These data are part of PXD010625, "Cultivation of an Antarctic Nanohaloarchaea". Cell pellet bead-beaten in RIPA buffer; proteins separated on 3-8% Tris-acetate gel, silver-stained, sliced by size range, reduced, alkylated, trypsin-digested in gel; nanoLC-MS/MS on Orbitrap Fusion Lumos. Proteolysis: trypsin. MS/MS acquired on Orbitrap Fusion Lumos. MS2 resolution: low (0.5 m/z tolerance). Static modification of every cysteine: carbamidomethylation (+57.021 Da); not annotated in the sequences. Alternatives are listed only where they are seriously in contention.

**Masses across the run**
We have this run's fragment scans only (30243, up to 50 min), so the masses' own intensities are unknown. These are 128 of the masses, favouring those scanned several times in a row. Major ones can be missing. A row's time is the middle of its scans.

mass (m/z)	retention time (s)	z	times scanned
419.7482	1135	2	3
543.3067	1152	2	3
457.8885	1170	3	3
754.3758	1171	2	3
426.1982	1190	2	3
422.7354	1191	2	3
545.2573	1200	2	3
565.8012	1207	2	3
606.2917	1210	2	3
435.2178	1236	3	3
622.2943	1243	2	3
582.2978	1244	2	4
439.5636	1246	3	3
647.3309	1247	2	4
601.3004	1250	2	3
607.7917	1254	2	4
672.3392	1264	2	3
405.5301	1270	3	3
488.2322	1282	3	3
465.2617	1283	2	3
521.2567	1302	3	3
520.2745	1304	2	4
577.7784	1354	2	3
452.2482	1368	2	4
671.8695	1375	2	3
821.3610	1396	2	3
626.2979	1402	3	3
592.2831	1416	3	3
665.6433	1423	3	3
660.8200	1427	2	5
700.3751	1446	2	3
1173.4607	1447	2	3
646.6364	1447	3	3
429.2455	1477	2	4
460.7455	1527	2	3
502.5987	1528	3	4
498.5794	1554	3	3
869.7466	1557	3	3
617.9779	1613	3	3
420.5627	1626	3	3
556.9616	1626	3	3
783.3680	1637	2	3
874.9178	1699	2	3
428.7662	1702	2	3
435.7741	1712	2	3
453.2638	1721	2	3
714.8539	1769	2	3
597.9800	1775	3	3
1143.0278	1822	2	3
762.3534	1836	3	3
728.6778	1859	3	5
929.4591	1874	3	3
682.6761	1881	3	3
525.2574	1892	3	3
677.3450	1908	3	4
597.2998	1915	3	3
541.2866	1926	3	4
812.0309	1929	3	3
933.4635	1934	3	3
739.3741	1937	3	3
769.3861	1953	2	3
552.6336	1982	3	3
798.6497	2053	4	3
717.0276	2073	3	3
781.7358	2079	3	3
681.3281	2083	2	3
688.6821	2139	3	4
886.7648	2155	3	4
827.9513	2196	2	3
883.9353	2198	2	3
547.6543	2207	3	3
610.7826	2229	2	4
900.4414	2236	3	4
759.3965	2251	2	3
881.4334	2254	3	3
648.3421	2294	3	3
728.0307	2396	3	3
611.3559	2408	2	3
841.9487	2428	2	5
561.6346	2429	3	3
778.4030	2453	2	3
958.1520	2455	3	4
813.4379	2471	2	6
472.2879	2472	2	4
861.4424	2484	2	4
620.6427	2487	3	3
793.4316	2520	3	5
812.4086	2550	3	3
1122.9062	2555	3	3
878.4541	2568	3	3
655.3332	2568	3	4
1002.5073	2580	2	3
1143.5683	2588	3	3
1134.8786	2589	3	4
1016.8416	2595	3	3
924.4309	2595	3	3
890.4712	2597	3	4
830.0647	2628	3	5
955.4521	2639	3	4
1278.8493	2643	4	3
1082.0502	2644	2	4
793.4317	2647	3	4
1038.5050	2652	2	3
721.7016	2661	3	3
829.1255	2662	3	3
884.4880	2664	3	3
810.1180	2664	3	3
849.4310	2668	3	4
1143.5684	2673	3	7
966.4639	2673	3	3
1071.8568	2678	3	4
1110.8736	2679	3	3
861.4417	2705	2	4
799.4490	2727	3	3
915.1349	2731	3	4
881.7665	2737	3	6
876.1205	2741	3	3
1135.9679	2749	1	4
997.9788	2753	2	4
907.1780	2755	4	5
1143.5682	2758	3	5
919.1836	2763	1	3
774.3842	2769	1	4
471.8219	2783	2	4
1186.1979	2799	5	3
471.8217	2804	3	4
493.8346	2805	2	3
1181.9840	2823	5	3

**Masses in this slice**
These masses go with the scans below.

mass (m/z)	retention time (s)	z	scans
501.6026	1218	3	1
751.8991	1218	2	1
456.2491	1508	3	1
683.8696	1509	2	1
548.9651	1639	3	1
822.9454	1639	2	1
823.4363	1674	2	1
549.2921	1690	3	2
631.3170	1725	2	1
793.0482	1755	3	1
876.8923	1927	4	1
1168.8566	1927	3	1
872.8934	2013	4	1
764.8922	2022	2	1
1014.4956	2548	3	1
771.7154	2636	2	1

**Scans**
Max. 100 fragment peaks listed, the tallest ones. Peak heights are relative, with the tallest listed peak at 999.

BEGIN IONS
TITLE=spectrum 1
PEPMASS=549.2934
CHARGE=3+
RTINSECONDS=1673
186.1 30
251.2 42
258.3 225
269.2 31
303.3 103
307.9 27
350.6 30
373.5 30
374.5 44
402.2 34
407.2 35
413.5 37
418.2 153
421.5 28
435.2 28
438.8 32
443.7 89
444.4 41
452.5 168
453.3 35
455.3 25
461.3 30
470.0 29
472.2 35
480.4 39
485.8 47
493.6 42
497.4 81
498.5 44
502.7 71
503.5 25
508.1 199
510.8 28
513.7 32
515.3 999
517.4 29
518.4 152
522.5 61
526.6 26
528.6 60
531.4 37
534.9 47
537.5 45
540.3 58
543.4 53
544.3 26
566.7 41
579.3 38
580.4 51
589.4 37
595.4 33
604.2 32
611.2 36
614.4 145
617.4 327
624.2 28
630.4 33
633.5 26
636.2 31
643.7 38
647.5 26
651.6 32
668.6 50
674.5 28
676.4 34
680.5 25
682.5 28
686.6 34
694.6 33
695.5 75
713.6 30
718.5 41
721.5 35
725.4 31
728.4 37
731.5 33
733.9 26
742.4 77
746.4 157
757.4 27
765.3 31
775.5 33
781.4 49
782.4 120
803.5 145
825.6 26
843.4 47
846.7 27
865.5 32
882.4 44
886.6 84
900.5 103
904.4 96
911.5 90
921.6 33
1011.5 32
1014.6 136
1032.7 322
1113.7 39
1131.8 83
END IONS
Top hit: HLGPIVEGTQVPN(deam)GAR (secure)
Assignments: 251.2 [b2], 258.3 [y5²⁺], 303.3 [y3], 418.2 [y4], 497.4 [y5-H2O], 508.1 [b10-H2O²⁺ or b10-NH3²⁺], 515.3 [y5], 518.4 [b5], 614.4 [y6], 617.4 [b6], 725.4 [y7-NH3], 742.4 [y7], 803.5 [b8], 843.4 [y8], 886.6 [b9-H2O], 900.5 [y9], 904.4 [b9], 1014.6 [b10-H2O], 1032.7 [b10], 1131.8 [b11]

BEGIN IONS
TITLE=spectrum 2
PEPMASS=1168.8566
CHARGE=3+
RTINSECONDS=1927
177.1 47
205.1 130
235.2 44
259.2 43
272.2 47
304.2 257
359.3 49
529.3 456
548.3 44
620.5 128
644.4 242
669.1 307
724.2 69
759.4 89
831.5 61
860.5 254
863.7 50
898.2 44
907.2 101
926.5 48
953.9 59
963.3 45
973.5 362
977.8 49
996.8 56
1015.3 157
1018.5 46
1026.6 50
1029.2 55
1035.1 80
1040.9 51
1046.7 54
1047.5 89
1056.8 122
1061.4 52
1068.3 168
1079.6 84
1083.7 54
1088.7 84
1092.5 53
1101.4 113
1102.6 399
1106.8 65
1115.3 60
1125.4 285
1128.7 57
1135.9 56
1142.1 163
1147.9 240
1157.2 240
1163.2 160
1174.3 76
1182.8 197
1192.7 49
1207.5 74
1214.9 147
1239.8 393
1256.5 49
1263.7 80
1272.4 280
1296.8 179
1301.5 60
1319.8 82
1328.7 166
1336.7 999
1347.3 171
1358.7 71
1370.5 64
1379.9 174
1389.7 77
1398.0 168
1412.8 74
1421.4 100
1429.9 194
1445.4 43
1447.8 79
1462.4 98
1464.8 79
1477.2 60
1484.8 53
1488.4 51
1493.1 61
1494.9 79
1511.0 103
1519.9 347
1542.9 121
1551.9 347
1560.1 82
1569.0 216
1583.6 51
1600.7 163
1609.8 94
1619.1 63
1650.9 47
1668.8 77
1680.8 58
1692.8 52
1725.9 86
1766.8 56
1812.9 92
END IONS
Top hit: GFVVDETTIDDHM(ox)SESGGFQPHEITDDGISPR (secure)
Assignments: 177.1 [a2], 205.1 [b2], 272.2 [y2], 304.2 [b3], 359.3 [y3], 529.3 [y5], 620.5 [y11²⁺], 644.4 [y6], 669.1 [y12²⁺], 759.4 [y7], 831.5 [b8-H2O], 860.5 [y8], 863.7 [y16²⁺], 907.2 [y17²⁺], 973.5 [y9], 1015.3 [y19²⁺], 1035.1 [y28³⁺], 1079.6 [y20-H2O²⁺], 1088.7 [y20²⁺], 1102.6 [y10], 1157.2 [y21²⁺], 1163.2 [p-H2O³⁺], 1214.9 [y22²⁺], 1239.8 [y11], 1272.4 [y23²⁺], 1328.7 [y24²⁺], 1336.7 [y12], 1429.9 [y26²⁺], 1447.8 [y13-NH3], 1464.8 [y13], 1542.9 [y28-H2O²⁺], 1551.9 [y28²⁺], 1668.8 [y15], 1692.8 [b15], 1725.9 [y16], 1812.9 [y17]

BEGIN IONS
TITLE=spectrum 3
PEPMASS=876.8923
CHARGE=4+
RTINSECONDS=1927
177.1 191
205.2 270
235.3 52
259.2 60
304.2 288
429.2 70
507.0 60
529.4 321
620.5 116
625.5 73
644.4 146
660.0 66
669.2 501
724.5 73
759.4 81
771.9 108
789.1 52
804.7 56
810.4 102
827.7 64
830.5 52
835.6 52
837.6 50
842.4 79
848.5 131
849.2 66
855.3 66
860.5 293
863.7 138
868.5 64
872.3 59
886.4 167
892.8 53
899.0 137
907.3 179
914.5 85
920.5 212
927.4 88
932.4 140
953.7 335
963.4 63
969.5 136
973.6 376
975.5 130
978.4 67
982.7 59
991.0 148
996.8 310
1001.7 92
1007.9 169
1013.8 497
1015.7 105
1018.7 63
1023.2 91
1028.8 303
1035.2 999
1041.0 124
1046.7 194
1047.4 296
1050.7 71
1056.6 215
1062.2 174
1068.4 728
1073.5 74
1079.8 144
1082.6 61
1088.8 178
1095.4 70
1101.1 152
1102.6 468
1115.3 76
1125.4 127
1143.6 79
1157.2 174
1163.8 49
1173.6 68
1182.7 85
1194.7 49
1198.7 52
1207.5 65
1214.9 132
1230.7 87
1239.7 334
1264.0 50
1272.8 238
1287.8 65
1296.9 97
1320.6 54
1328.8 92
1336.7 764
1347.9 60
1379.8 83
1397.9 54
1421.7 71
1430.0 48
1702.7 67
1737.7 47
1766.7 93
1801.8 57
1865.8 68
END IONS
The same neutral mass as scan 2, in a different charge state and at about the same time. Recurring here: that scan's y16²⁺, y17²⁺, y20²⁺, y21²⁺, y22²⁺, y24²⁺, y26²⁺ and y28³⁺.
Top hit: GFVVDETTIDDHM(ox)SESGGFQPHEITDDGISPR (secure)
Assignments: 177.1 [a2], 205.2 [b2], 304.2 [b3], 529.4 [y5], 620.5 [y11²⁺], 644.4 [y6], 669.2 [y12²⁺], 759.4 [y7], 771.9 [y21³⁺], 810.4 [y22³⁺], 848.5 [y23³⁺], 860.5 [y8], 863.7 [y16²⁺], 886.4 [y24³⁺], 907.3 [y17²⁺], 953.7 [y26³⁺], 973.6 [y9], 996.8 [y27³⁺], 1035.2 [y28³⁺], 1079.8 [y20-H2O²⁺], 1088.8 [y20²⁺], 1101.1 [y30³⁺], 1102.6 [y10], 1157.2 [y21²⁺], 1214.9 [y22²⁺], 1239.7 [y11], 1328.8 [y24²⁺], 1336.7 [y12], 1430.0 [y26²⁺]

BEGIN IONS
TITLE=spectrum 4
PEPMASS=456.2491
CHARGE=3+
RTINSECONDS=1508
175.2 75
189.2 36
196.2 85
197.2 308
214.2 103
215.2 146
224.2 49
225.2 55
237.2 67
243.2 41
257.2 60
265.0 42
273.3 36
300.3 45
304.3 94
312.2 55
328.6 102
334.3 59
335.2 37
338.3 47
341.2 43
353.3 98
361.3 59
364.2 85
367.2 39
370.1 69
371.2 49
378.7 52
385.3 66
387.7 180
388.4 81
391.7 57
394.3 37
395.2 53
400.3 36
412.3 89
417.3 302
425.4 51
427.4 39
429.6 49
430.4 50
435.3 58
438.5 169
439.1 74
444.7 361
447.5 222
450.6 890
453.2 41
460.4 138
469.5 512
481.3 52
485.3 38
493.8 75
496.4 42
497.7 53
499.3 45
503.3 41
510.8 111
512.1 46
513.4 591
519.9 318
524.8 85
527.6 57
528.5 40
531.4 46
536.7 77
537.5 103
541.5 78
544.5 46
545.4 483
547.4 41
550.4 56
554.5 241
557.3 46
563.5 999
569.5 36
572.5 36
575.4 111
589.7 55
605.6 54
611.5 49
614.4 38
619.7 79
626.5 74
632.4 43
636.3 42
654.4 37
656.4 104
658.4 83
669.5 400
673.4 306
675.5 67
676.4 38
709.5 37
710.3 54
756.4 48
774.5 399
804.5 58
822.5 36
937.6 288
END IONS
Top hit: QISTYTQKLER (secure)
Assignments: 175.2 [y1], 214.2 [a2], 304.3 [y2], 312.2 [b3-NH3], 387.7 [y6²⁺], 417.3 [y3], 450.6 [p-H2O³⁺], 460.4 [y7-H2O²⁺], 469.5 [y7²⁺], 519.9 [y8²⁺], 545.4 [y4], 554.5 [y9-H2O²⁺], 563.5 [y9²⁺], 575.4 [b5-H2O], 656.4 [y5-NH3], 673.4 [y5], 774.5 [y6], 822.5 [b7], 937.6 [y7]

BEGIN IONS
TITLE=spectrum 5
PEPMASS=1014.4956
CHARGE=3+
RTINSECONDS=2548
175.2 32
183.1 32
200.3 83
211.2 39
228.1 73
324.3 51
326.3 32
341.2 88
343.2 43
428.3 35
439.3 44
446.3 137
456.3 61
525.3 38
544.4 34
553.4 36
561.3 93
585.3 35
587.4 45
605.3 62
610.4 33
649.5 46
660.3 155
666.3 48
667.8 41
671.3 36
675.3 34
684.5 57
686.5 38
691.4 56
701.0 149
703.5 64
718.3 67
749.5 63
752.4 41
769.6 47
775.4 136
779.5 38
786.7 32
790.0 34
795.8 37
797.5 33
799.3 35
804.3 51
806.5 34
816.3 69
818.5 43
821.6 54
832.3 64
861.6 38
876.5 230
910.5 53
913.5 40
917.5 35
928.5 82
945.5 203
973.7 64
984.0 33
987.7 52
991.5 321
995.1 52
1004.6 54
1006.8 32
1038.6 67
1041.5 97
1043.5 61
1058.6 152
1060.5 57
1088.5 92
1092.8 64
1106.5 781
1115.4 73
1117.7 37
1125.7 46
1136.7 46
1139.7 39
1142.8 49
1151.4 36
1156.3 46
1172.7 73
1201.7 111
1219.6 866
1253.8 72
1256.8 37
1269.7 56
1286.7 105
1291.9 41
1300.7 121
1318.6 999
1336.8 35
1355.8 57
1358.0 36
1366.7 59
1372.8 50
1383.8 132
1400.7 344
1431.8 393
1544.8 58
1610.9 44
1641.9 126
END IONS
Top hit: NLIDCSLELGGNNPLIVLDDTDVDEAAR (secure)
Assignments: 175.2 [y1], 200.3 [a2], 211.2 [b2-NH3], 228.1 [b2], 324.3 [b3-NH3], 341.2 [b3], 446.3 [y4], 456.3 [b4], 561.3 [y5], 660.3 [y6], 701.0 [b13²⁺], 703.5 [b6], 749.5 [b14²⁺], 775.4 [y7], 821.6 [y15²⁺], 876.5 [y8], 928.5 [b8-NH3], 945.5 [b8], 991.5 [y9], 1041.5 [b9-NH3], 1058.6 [b9], 1088.5 [y10-H2O], 1106.5 [y10], 1172.7 [b11], 1201.7 [y11-H2O], 1219.6 [y11], 1286.7 [b12], 1300.7 [y12-H2O], 1318.6 [y12], 1400.7 [b13], 1431.8 [y13], 1544.8 [y14], 1610.9 [b15], 1641.9 [y15]

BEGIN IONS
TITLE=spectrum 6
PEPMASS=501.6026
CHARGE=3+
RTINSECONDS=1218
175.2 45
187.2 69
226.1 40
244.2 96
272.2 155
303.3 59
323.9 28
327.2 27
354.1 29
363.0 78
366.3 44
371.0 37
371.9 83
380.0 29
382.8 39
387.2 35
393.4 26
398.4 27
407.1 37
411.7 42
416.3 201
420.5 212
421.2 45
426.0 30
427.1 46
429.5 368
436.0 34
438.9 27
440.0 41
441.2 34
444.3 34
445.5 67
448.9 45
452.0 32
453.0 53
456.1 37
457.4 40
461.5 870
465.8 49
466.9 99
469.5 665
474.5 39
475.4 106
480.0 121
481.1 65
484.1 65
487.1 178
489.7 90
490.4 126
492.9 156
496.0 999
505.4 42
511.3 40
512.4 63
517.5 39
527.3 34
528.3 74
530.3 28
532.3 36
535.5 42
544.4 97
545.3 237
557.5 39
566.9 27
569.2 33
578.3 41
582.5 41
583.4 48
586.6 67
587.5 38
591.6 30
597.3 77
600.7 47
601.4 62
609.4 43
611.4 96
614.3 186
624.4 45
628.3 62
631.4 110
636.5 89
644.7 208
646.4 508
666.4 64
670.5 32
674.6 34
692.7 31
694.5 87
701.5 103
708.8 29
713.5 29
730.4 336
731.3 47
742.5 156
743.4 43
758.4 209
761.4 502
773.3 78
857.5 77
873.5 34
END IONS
Top hit: TLRENKDTEIQR (secure)
Assignments: 175.2 [y1], 187.2 [a2], 303.3 [y2], 371.9 [b6²⁺], 416.3 [y3], 429.5 [b7²⁺], 480.0 [b8²⁺], 527.3 [y4-H2O], 544.4 [b9²⁺], 545.3 [y4], 614.3 [b5], 628.3 [y5-H2O], 644.7 [y10²⁺], 646.4 [y5], 701.5 [y11²⁺], 742.5 [b6], 761.4 [y6], 857.5 [b7]

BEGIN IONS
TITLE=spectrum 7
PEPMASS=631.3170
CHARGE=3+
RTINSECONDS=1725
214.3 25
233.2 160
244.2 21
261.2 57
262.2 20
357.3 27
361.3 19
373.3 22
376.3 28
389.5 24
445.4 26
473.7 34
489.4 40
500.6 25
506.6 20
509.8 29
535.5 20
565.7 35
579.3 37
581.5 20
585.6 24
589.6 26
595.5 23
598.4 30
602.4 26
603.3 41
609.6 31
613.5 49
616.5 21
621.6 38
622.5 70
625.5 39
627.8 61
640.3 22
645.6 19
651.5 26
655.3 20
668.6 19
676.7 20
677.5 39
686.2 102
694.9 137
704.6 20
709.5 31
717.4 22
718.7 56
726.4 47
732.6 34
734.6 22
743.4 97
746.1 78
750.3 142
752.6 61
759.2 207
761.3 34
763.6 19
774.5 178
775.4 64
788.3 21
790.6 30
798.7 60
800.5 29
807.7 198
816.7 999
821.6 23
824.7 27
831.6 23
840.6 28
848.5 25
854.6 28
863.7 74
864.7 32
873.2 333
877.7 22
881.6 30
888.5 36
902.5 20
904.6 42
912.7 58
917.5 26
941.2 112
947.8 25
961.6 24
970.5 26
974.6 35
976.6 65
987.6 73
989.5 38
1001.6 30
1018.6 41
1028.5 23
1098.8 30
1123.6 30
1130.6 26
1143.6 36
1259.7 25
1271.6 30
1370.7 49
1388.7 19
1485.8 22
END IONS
Top hit: FLDQEEEQLRDKVDK (secure)
Assignments: 233.2 [a2], 261.2 [b2], 361.3 [y3], 376.3 [b3], 489.4 [y4], 686.2 [y11-H2O²⁺ or y11-NH3²⁺], 694.9 [y11²⁺], 743.4 [y6-NH3], 750.3 [y12-H2O²⁺ or y12-NH3²⁺], 759.2 [y12²⁺], 807.7 [y13-H2O²⁺ or b13-NH3²⁺], 816.7 [y13²⁺], 873.2 [y14²⁺ or b14²⁺], 1001.6 [y8], 1130.6 [y9], 1259.7 [y10], 1388.7 [y11]

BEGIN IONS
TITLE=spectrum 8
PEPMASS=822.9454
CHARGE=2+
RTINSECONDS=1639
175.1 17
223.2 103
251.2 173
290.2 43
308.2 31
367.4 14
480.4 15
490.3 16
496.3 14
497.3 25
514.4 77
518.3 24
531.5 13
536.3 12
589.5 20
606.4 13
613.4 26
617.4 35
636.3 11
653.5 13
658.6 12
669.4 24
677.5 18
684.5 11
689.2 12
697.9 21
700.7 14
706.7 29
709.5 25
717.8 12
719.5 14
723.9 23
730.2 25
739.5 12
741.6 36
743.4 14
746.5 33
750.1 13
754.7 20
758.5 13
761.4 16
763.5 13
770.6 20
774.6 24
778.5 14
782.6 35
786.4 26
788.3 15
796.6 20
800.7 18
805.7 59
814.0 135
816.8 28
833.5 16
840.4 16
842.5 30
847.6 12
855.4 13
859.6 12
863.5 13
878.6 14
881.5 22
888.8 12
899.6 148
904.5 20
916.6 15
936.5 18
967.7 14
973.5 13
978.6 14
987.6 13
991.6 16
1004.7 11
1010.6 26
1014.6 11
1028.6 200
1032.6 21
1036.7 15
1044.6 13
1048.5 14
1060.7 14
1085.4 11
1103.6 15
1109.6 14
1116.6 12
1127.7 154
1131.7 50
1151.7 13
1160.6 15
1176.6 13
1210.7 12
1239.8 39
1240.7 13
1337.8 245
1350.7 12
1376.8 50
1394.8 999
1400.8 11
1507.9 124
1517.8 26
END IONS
Against scan 1, this peptide measures about 0.98 Da lighter. The peaks in common include that scan's b2, b5, b6, b10 and b11.
Top hit: HLGPIVEGTQVPNGAR (secure)
Assignments: 223.2 [a2], 251.2 [b2], 290.2 [b3-H2O], 308.2 [b3], 497.3 [y5-NH3], 514.4 [y5], 518.3 [b5], 589.5 [a6], 613.4 [y6], 617.4 [b6], 669.4 [y13²⁺], 697.9 [y14²⁺], 741.6 [y7], 746.5 [b7], 754.7 [y15²⁺], 814.0 [p-H2O²⁺], 842.5 [y8], 881.5 [y9-H2O], 899.6 [y9], 1010.6 [y10-H2O], 1028.6 [y10], 1032.6 [b10], 1127.7 [y11], 1131.7 [b11], 1337.8 [y13], 1376.8 [y14-H2O], 1394.8 [y14], 1507.9 [y15]

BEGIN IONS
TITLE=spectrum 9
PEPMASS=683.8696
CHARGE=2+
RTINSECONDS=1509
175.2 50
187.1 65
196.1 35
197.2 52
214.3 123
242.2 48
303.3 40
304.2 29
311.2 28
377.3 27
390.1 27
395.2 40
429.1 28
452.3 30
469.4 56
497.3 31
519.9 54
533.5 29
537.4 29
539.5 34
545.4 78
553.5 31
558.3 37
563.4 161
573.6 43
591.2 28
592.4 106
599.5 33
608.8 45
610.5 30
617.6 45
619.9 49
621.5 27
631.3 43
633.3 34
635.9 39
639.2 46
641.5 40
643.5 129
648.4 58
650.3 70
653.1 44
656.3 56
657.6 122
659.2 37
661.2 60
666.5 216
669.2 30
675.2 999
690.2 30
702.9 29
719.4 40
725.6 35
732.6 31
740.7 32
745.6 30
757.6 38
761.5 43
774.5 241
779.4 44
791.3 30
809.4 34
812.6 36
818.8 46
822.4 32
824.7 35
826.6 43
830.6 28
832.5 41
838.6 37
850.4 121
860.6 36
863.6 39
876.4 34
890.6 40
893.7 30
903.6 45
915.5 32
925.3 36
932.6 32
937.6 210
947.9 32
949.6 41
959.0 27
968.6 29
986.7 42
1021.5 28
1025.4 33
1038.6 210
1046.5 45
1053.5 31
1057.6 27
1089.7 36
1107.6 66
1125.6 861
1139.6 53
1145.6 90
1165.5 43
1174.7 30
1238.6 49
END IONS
Same neutral mass as scan 4, in a different charge state and at about the same time. Recurring here: scan 4's b7, y1, y2, y4, y6, y7 and y9²⁺.
Top hit: QISTYTQKLER (secure)
Assignments: 175.2 [y1], 214.3 [a2], 242.2 [b2], 304.2 [y2], 311.2 [b3-H2O], 545.4 [y4], 563.4 [y9²⁺], 666.5 [a6], 675.2 [p-H2O²⁺], 774.5 [y6], 822.4 [b7], 932.6 [b8-H2O], 937.6 [y7], 1021.5 [y8-NH3], 1038.6 [y8], 1107.6 [y9-H2O], 1125.6 [y9], 1174.7 [b10-H2O]

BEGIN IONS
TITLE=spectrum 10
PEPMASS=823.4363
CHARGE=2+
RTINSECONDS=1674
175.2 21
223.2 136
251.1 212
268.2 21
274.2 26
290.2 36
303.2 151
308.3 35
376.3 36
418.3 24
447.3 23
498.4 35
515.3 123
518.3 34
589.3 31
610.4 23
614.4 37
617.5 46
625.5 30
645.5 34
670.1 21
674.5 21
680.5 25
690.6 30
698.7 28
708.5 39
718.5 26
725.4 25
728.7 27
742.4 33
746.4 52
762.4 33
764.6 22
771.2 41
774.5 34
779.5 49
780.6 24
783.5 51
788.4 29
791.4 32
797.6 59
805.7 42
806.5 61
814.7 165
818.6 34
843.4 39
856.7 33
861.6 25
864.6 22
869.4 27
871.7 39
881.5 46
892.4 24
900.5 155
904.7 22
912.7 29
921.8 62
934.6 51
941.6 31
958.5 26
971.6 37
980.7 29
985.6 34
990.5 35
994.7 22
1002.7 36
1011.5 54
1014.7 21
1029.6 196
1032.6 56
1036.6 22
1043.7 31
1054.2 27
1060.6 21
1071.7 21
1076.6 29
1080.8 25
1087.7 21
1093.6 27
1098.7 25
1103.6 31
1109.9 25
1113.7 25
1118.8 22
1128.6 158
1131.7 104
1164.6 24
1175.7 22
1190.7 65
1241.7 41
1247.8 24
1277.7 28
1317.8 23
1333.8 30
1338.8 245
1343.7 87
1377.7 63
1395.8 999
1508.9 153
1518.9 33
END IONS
The same neutral mass as scan 1, in a different charge state and at about the same time. The peaks in common include scan 1's b11, y3, y4, y5, y6, y7, y8 and y9.
Top hit: HLGPIVEGTQVPN(deam)GAR (secure)
Assignments: 175.2 [y1], 223.2 [a2], 251.1 [b2], 290.2 [b3-H2O], 303.2 [y3], 308.3 [b3], 418.3 [y4], 515.3 [y5], 518.3 [b5], 589.3 [a6], 614.4 [y6], 617.5 [b6], 718.5 [a7], 725.4 [y7-NH3], 742.4 [y7], 814.7 [p-H2O²⁺], 843.4 [y8], 900.5 [y9], 1011.5 [y10-H2O], 1029.6 [y10], 1032.6 [b10], 1103.6 [a11], 1113.7 [b11-H2O], 1128.6 [y11], 1131.7 [b11], 1241.7 [y12], 1338.8 [y13], 1343.7 [b13], 1377.7 [y14-H2O], 1395.8 [y14], 1508.9 [y15]

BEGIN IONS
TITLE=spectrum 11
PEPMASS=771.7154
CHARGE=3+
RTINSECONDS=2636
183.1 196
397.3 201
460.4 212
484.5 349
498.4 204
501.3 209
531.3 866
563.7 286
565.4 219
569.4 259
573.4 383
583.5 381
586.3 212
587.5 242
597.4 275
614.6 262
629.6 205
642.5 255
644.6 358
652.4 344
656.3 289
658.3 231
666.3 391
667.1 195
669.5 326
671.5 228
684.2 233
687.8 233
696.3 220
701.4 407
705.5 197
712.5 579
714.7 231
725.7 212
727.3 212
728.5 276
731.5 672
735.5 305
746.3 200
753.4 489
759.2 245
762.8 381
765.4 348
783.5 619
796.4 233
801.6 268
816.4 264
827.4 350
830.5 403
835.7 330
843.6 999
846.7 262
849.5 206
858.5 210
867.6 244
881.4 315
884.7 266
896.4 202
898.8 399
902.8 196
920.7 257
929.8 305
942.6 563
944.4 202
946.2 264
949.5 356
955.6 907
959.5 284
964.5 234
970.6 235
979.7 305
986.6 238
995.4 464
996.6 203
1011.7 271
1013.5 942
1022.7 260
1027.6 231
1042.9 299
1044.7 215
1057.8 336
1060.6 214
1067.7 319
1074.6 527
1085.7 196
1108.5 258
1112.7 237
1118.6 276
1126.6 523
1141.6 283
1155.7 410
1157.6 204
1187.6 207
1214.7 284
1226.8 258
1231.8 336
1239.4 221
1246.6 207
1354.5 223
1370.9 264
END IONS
Top hit: MPDPENVTEIIDEVSIPVMGK (secure)
Assignments: 531.3 [y5], 644.6 [y6], 656.3 [a6], 666.3 [b6-H2O], 667.1 [b6-H2O isotope], 731.5 [y7], 830.5 [y8], 835.7 [b15²⁺], 959.5 [y9], 1013.5 [b9], 1074.6 [y10], 1126.6 [b10], 1187.6 [y11]

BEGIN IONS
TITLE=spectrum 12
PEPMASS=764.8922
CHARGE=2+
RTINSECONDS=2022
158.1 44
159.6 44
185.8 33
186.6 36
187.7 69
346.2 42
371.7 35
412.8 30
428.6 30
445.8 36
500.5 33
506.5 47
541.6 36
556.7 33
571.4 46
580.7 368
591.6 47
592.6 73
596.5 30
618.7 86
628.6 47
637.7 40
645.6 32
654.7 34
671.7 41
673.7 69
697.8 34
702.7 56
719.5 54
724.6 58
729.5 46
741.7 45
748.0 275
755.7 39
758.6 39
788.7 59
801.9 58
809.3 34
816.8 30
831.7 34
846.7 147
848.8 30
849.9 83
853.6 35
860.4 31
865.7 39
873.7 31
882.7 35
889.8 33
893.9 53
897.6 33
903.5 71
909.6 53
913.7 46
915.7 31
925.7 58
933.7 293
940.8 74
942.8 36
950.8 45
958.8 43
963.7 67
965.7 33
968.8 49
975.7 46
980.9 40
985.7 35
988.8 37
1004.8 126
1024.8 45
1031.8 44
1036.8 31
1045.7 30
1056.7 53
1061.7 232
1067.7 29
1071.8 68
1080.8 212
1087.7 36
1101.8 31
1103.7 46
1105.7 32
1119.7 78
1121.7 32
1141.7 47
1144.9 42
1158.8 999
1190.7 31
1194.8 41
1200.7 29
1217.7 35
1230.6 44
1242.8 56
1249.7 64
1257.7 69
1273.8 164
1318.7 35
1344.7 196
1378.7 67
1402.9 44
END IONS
Top hit: AIADPGASVELLCGR (probable)
Assignments: 596.5 [b7], 618.7 [y5], 846.7 [y7], 915.7 [y8-H2O], 933.7 [y8], 1004.8 [y9], 1024.8 [b11], 1061.7 [y10], 1119.7 [b12-H2O], 1141.7 [y11-NH3], 1158.8 [y11], 1273.8 [y12], 1344.7 [y13]

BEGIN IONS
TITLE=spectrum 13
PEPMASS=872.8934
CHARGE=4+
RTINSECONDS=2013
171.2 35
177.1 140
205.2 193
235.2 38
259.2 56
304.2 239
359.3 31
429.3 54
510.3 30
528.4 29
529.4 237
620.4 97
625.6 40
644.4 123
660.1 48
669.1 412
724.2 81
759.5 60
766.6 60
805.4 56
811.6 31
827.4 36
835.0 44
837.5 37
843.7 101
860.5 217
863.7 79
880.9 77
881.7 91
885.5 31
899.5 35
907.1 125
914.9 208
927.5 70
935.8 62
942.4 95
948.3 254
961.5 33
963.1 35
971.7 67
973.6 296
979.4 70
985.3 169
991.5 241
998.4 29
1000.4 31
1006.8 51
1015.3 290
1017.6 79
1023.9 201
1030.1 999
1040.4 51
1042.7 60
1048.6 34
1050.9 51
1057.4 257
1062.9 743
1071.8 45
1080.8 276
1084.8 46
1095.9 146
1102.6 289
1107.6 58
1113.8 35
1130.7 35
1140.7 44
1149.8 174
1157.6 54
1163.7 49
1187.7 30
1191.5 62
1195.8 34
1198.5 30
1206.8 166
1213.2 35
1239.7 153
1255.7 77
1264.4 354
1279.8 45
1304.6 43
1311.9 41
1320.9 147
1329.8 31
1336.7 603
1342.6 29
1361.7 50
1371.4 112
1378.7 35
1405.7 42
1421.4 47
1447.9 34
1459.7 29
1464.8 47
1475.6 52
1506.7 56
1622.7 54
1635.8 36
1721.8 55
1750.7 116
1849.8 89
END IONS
Relative to scan 3, this peptide measures about 16.00 Da lighter. The peaks in common include scan 3's y9, y10, y11, y11²⁺, y12, y12²⁺, y16²⁺ and y17²⁺. Shifted by that mass, divided by the ion's charge: scan 3's y20²⁺ to 1080.8, y22²⁺ to 1206.8, y24²⁺ to 1320.9, y26³⁺ to 948.3, y27³⁺ to 991.5.
Top hit: GFVVDETTIDDHMSESGGFQPHEITDDGISPR (secure)
Assignments: 177.1 [a2], 205.2 [b2], 304.2 [b3], 359.3 [y3], 529.4 [y5], 620.4 [y11²⁺], 644.4 [y6], 669.1 [y12²⁺], 759.5 [y7], 835.0 [y15²⁺], 860.5 [y8], 863.7 [y16²⁺], 907.1 [y17²⁺], 914.9 [y25³⁺], 948.3 [y26³⁺], 971.7 [y18²⁺], 973.6 [y9], 991.5 [y27³⁺], 1015.3 [y19²⁺], 1062.9 [y29³⁺], 1080.8 [y20²⁺], 1095.9 [y30³⁺], 1102.6 [y10], 1206.8 [y22²⁺], 1239.7 [y11], 1264.4 [y23²⁺], 1320.9 [y24²⁺], 1329.8 [b12], 1336.7 [y12], 1371.4 [y25²⁺], 1464.8 [y13], 1849.8 [a18]

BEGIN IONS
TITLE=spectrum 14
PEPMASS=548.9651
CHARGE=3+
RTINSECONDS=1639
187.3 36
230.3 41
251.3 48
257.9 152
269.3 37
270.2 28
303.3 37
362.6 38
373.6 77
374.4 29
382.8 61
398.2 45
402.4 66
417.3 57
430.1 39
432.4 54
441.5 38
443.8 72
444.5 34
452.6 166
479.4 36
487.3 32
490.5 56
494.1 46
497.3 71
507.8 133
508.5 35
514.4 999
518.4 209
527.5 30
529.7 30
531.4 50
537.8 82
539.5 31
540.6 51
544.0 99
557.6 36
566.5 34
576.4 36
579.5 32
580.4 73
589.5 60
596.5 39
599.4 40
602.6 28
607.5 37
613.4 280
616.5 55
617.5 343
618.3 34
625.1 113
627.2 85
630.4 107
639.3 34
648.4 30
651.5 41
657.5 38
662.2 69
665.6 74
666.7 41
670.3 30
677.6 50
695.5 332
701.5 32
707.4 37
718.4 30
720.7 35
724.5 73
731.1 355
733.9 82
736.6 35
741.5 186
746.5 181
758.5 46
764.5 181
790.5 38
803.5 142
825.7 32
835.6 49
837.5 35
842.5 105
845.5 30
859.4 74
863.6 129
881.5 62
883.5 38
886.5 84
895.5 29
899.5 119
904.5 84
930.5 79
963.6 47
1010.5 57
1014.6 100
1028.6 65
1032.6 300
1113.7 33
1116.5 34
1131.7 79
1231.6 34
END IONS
The same neutral mass as scan 8, at another charge and at about the same time. Shared peaks include scan 8's b10, b11, y5, y6, y7, y8, y9 and y10.
Top hit: HLGPIVEGTQVPNGAR (secure)
Assignments: 251.3 [b2], 257.9 [y5²⁺], 417.3 [y4], 452.6 [b9²⁺], 497.3 [y5-NH3], 507.8 [b10-H2O²⁺], 514.4 [y5], 518.4 [b5], 613.4 [y6], 617.5 [b6], 618.3 [b6 isotope], 724.5 [y7-NH3], 741.5 [y7], 746.5 [b7], 803.5 [b8], 842.5 [y8], 886.5 [b9-H2O], 899.5 [y9], 904.5 [b9], 1014.6 [b10-H2O], 1028.6 [y10], 1032.6 [b10], 1113.7 [b11-H2O], 1131.7 [b11]

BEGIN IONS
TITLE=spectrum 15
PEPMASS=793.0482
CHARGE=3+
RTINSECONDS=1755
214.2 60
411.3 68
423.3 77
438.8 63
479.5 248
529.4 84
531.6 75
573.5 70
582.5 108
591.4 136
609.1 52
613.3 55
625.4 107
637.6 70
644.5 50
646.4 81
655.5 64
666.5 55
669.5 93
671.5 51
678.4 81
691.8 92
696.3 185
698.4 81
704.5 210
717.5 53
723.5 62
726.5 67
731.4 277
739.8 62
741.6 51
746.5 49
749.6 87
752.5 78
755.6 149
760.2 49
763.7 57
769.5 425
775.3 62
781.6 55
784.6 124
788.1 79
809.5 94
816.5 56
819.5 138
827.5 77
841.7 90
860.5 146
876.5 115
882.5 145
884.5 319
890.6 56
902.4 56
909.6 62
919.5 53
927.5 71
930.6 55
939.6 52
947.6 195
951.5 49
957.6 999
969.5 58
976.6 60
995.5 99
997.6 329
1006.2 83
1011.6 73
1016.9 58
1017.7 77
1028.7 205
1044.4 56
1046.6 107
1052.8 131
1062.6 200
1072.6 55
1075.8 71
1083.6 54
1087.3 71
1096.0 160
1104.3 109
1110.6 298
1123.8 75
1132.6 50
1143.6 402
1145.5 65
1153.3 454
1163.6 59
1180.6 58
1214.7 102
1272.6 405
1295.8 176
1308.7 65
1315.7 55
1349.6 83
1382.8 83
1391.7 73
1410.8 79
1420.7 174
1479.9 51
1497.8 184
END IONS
Top hit: VHADPAIDGADTADAPESDLAVAR (secure)
Assignments: 423.3 [b4], 438.8 [b9²⁺], 479.5 [y9²⁺], 529.4 [y5], 582.5 [b12²⁺], 591.4 [b6], 644.5 [y6], 704.5 [b7], 731.4 [y7], 819.5 [b8], 860.5 [y8], 876.5 [b9], 919.5 [a10], 939.6 [y9-H2O], 947.6 [b10], 957.6 [y9], 1011.6 [y10-NH3], 1016.9 [b21²⁺], 1028.7 [y10], 1044.4 [b11-H2O], 1062.6 [b11], 1143.6 [y11], 1163.6 [b12], 1214.7 [y12], 1315.7 [y13], 1349.6 [b14], 1420.7 [b15]

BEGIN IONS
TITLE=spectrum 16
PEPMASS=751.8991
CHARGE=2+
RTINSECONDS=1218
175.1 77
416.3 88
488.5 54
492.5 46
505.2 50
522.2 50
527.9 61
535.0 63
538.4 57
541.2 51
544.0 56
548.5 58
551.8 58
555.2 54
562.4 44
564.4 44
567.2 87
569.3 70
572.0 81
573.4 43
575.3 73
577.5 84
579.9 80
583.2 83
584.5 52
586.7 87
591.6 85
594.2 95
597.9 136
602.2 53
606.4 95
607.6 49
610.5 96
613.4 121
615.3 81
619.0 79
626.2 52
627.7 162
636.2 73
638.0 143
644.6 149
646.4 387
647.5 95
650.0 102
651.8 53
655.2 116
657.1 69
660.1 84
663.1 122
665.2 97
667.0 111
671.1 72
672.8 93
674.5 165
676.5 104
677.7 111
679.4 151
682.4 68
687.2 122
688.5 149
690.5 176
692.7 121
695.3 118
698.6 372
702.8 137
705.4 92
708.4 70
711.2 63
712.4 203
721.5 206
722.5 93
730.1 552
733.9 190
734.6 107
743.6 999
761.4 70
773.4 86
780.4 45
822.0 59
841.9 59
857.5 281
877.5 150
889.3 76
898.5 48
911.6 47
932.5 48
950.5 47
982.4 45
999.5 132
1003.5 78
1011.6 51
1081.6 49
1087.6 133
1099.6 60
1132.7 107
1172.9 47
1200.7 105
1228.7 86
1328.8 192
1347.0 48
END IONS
The same neutral mass as scan 6, at another charge and at about the same time. Recurring here: scan 6's b7, y1, y3, y5 and y6.
Top hit: TLRENKDTEIQR (secure)
Assignments: 175.1 [y1], 416.3 [y3], 646.4 [y5], 647.5 [y5 isotope], 761.4 [y6], 857.5 [b7], 1003.5 [y8], 1087.6 [b9], 1132.7 [y9], 1200.7 [b10], 1328.8 [b11]

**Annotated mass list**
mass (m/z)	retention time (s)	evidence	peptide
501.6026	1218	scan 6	TLRENKDTEIQR
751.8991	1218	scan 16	TLRENKDTEIQR
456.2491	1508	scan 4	QISTYTQKLER
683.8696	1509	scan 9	QISTYTQKLER
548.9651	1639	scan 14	HLGPIVEGTQVPNGAR
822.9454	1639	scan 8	HLGPIVEGTQVPNGAR
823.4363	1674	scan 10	HLGPIVEGTQVPN(deam)GAR
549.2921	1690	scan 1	HLGPIVEGTQVPN(deam)GAR
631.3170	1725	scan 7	FLDQEEEQLRDKVDK
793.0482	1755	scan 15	VHADPAIDGADTADAPESDLAVAR
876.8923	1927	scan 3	GFVVDETTIDDHM(ox)SESGGFQPHEITDDGISPR
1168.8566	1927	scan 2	GFVVDETTIDDHM(ox)SESGGFQPHEITDDGISPR
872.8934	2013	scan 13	GFVVDETTIDDHMSESGGFQPHEITDDGISPR
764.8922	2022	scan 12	AIADPGASVELLCGR
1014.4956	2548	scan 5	NLIDCSLELGGNNPLIVLDDTDVDEAAR
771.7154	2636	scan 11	MPDPENVTEIIDEVSIPVMGK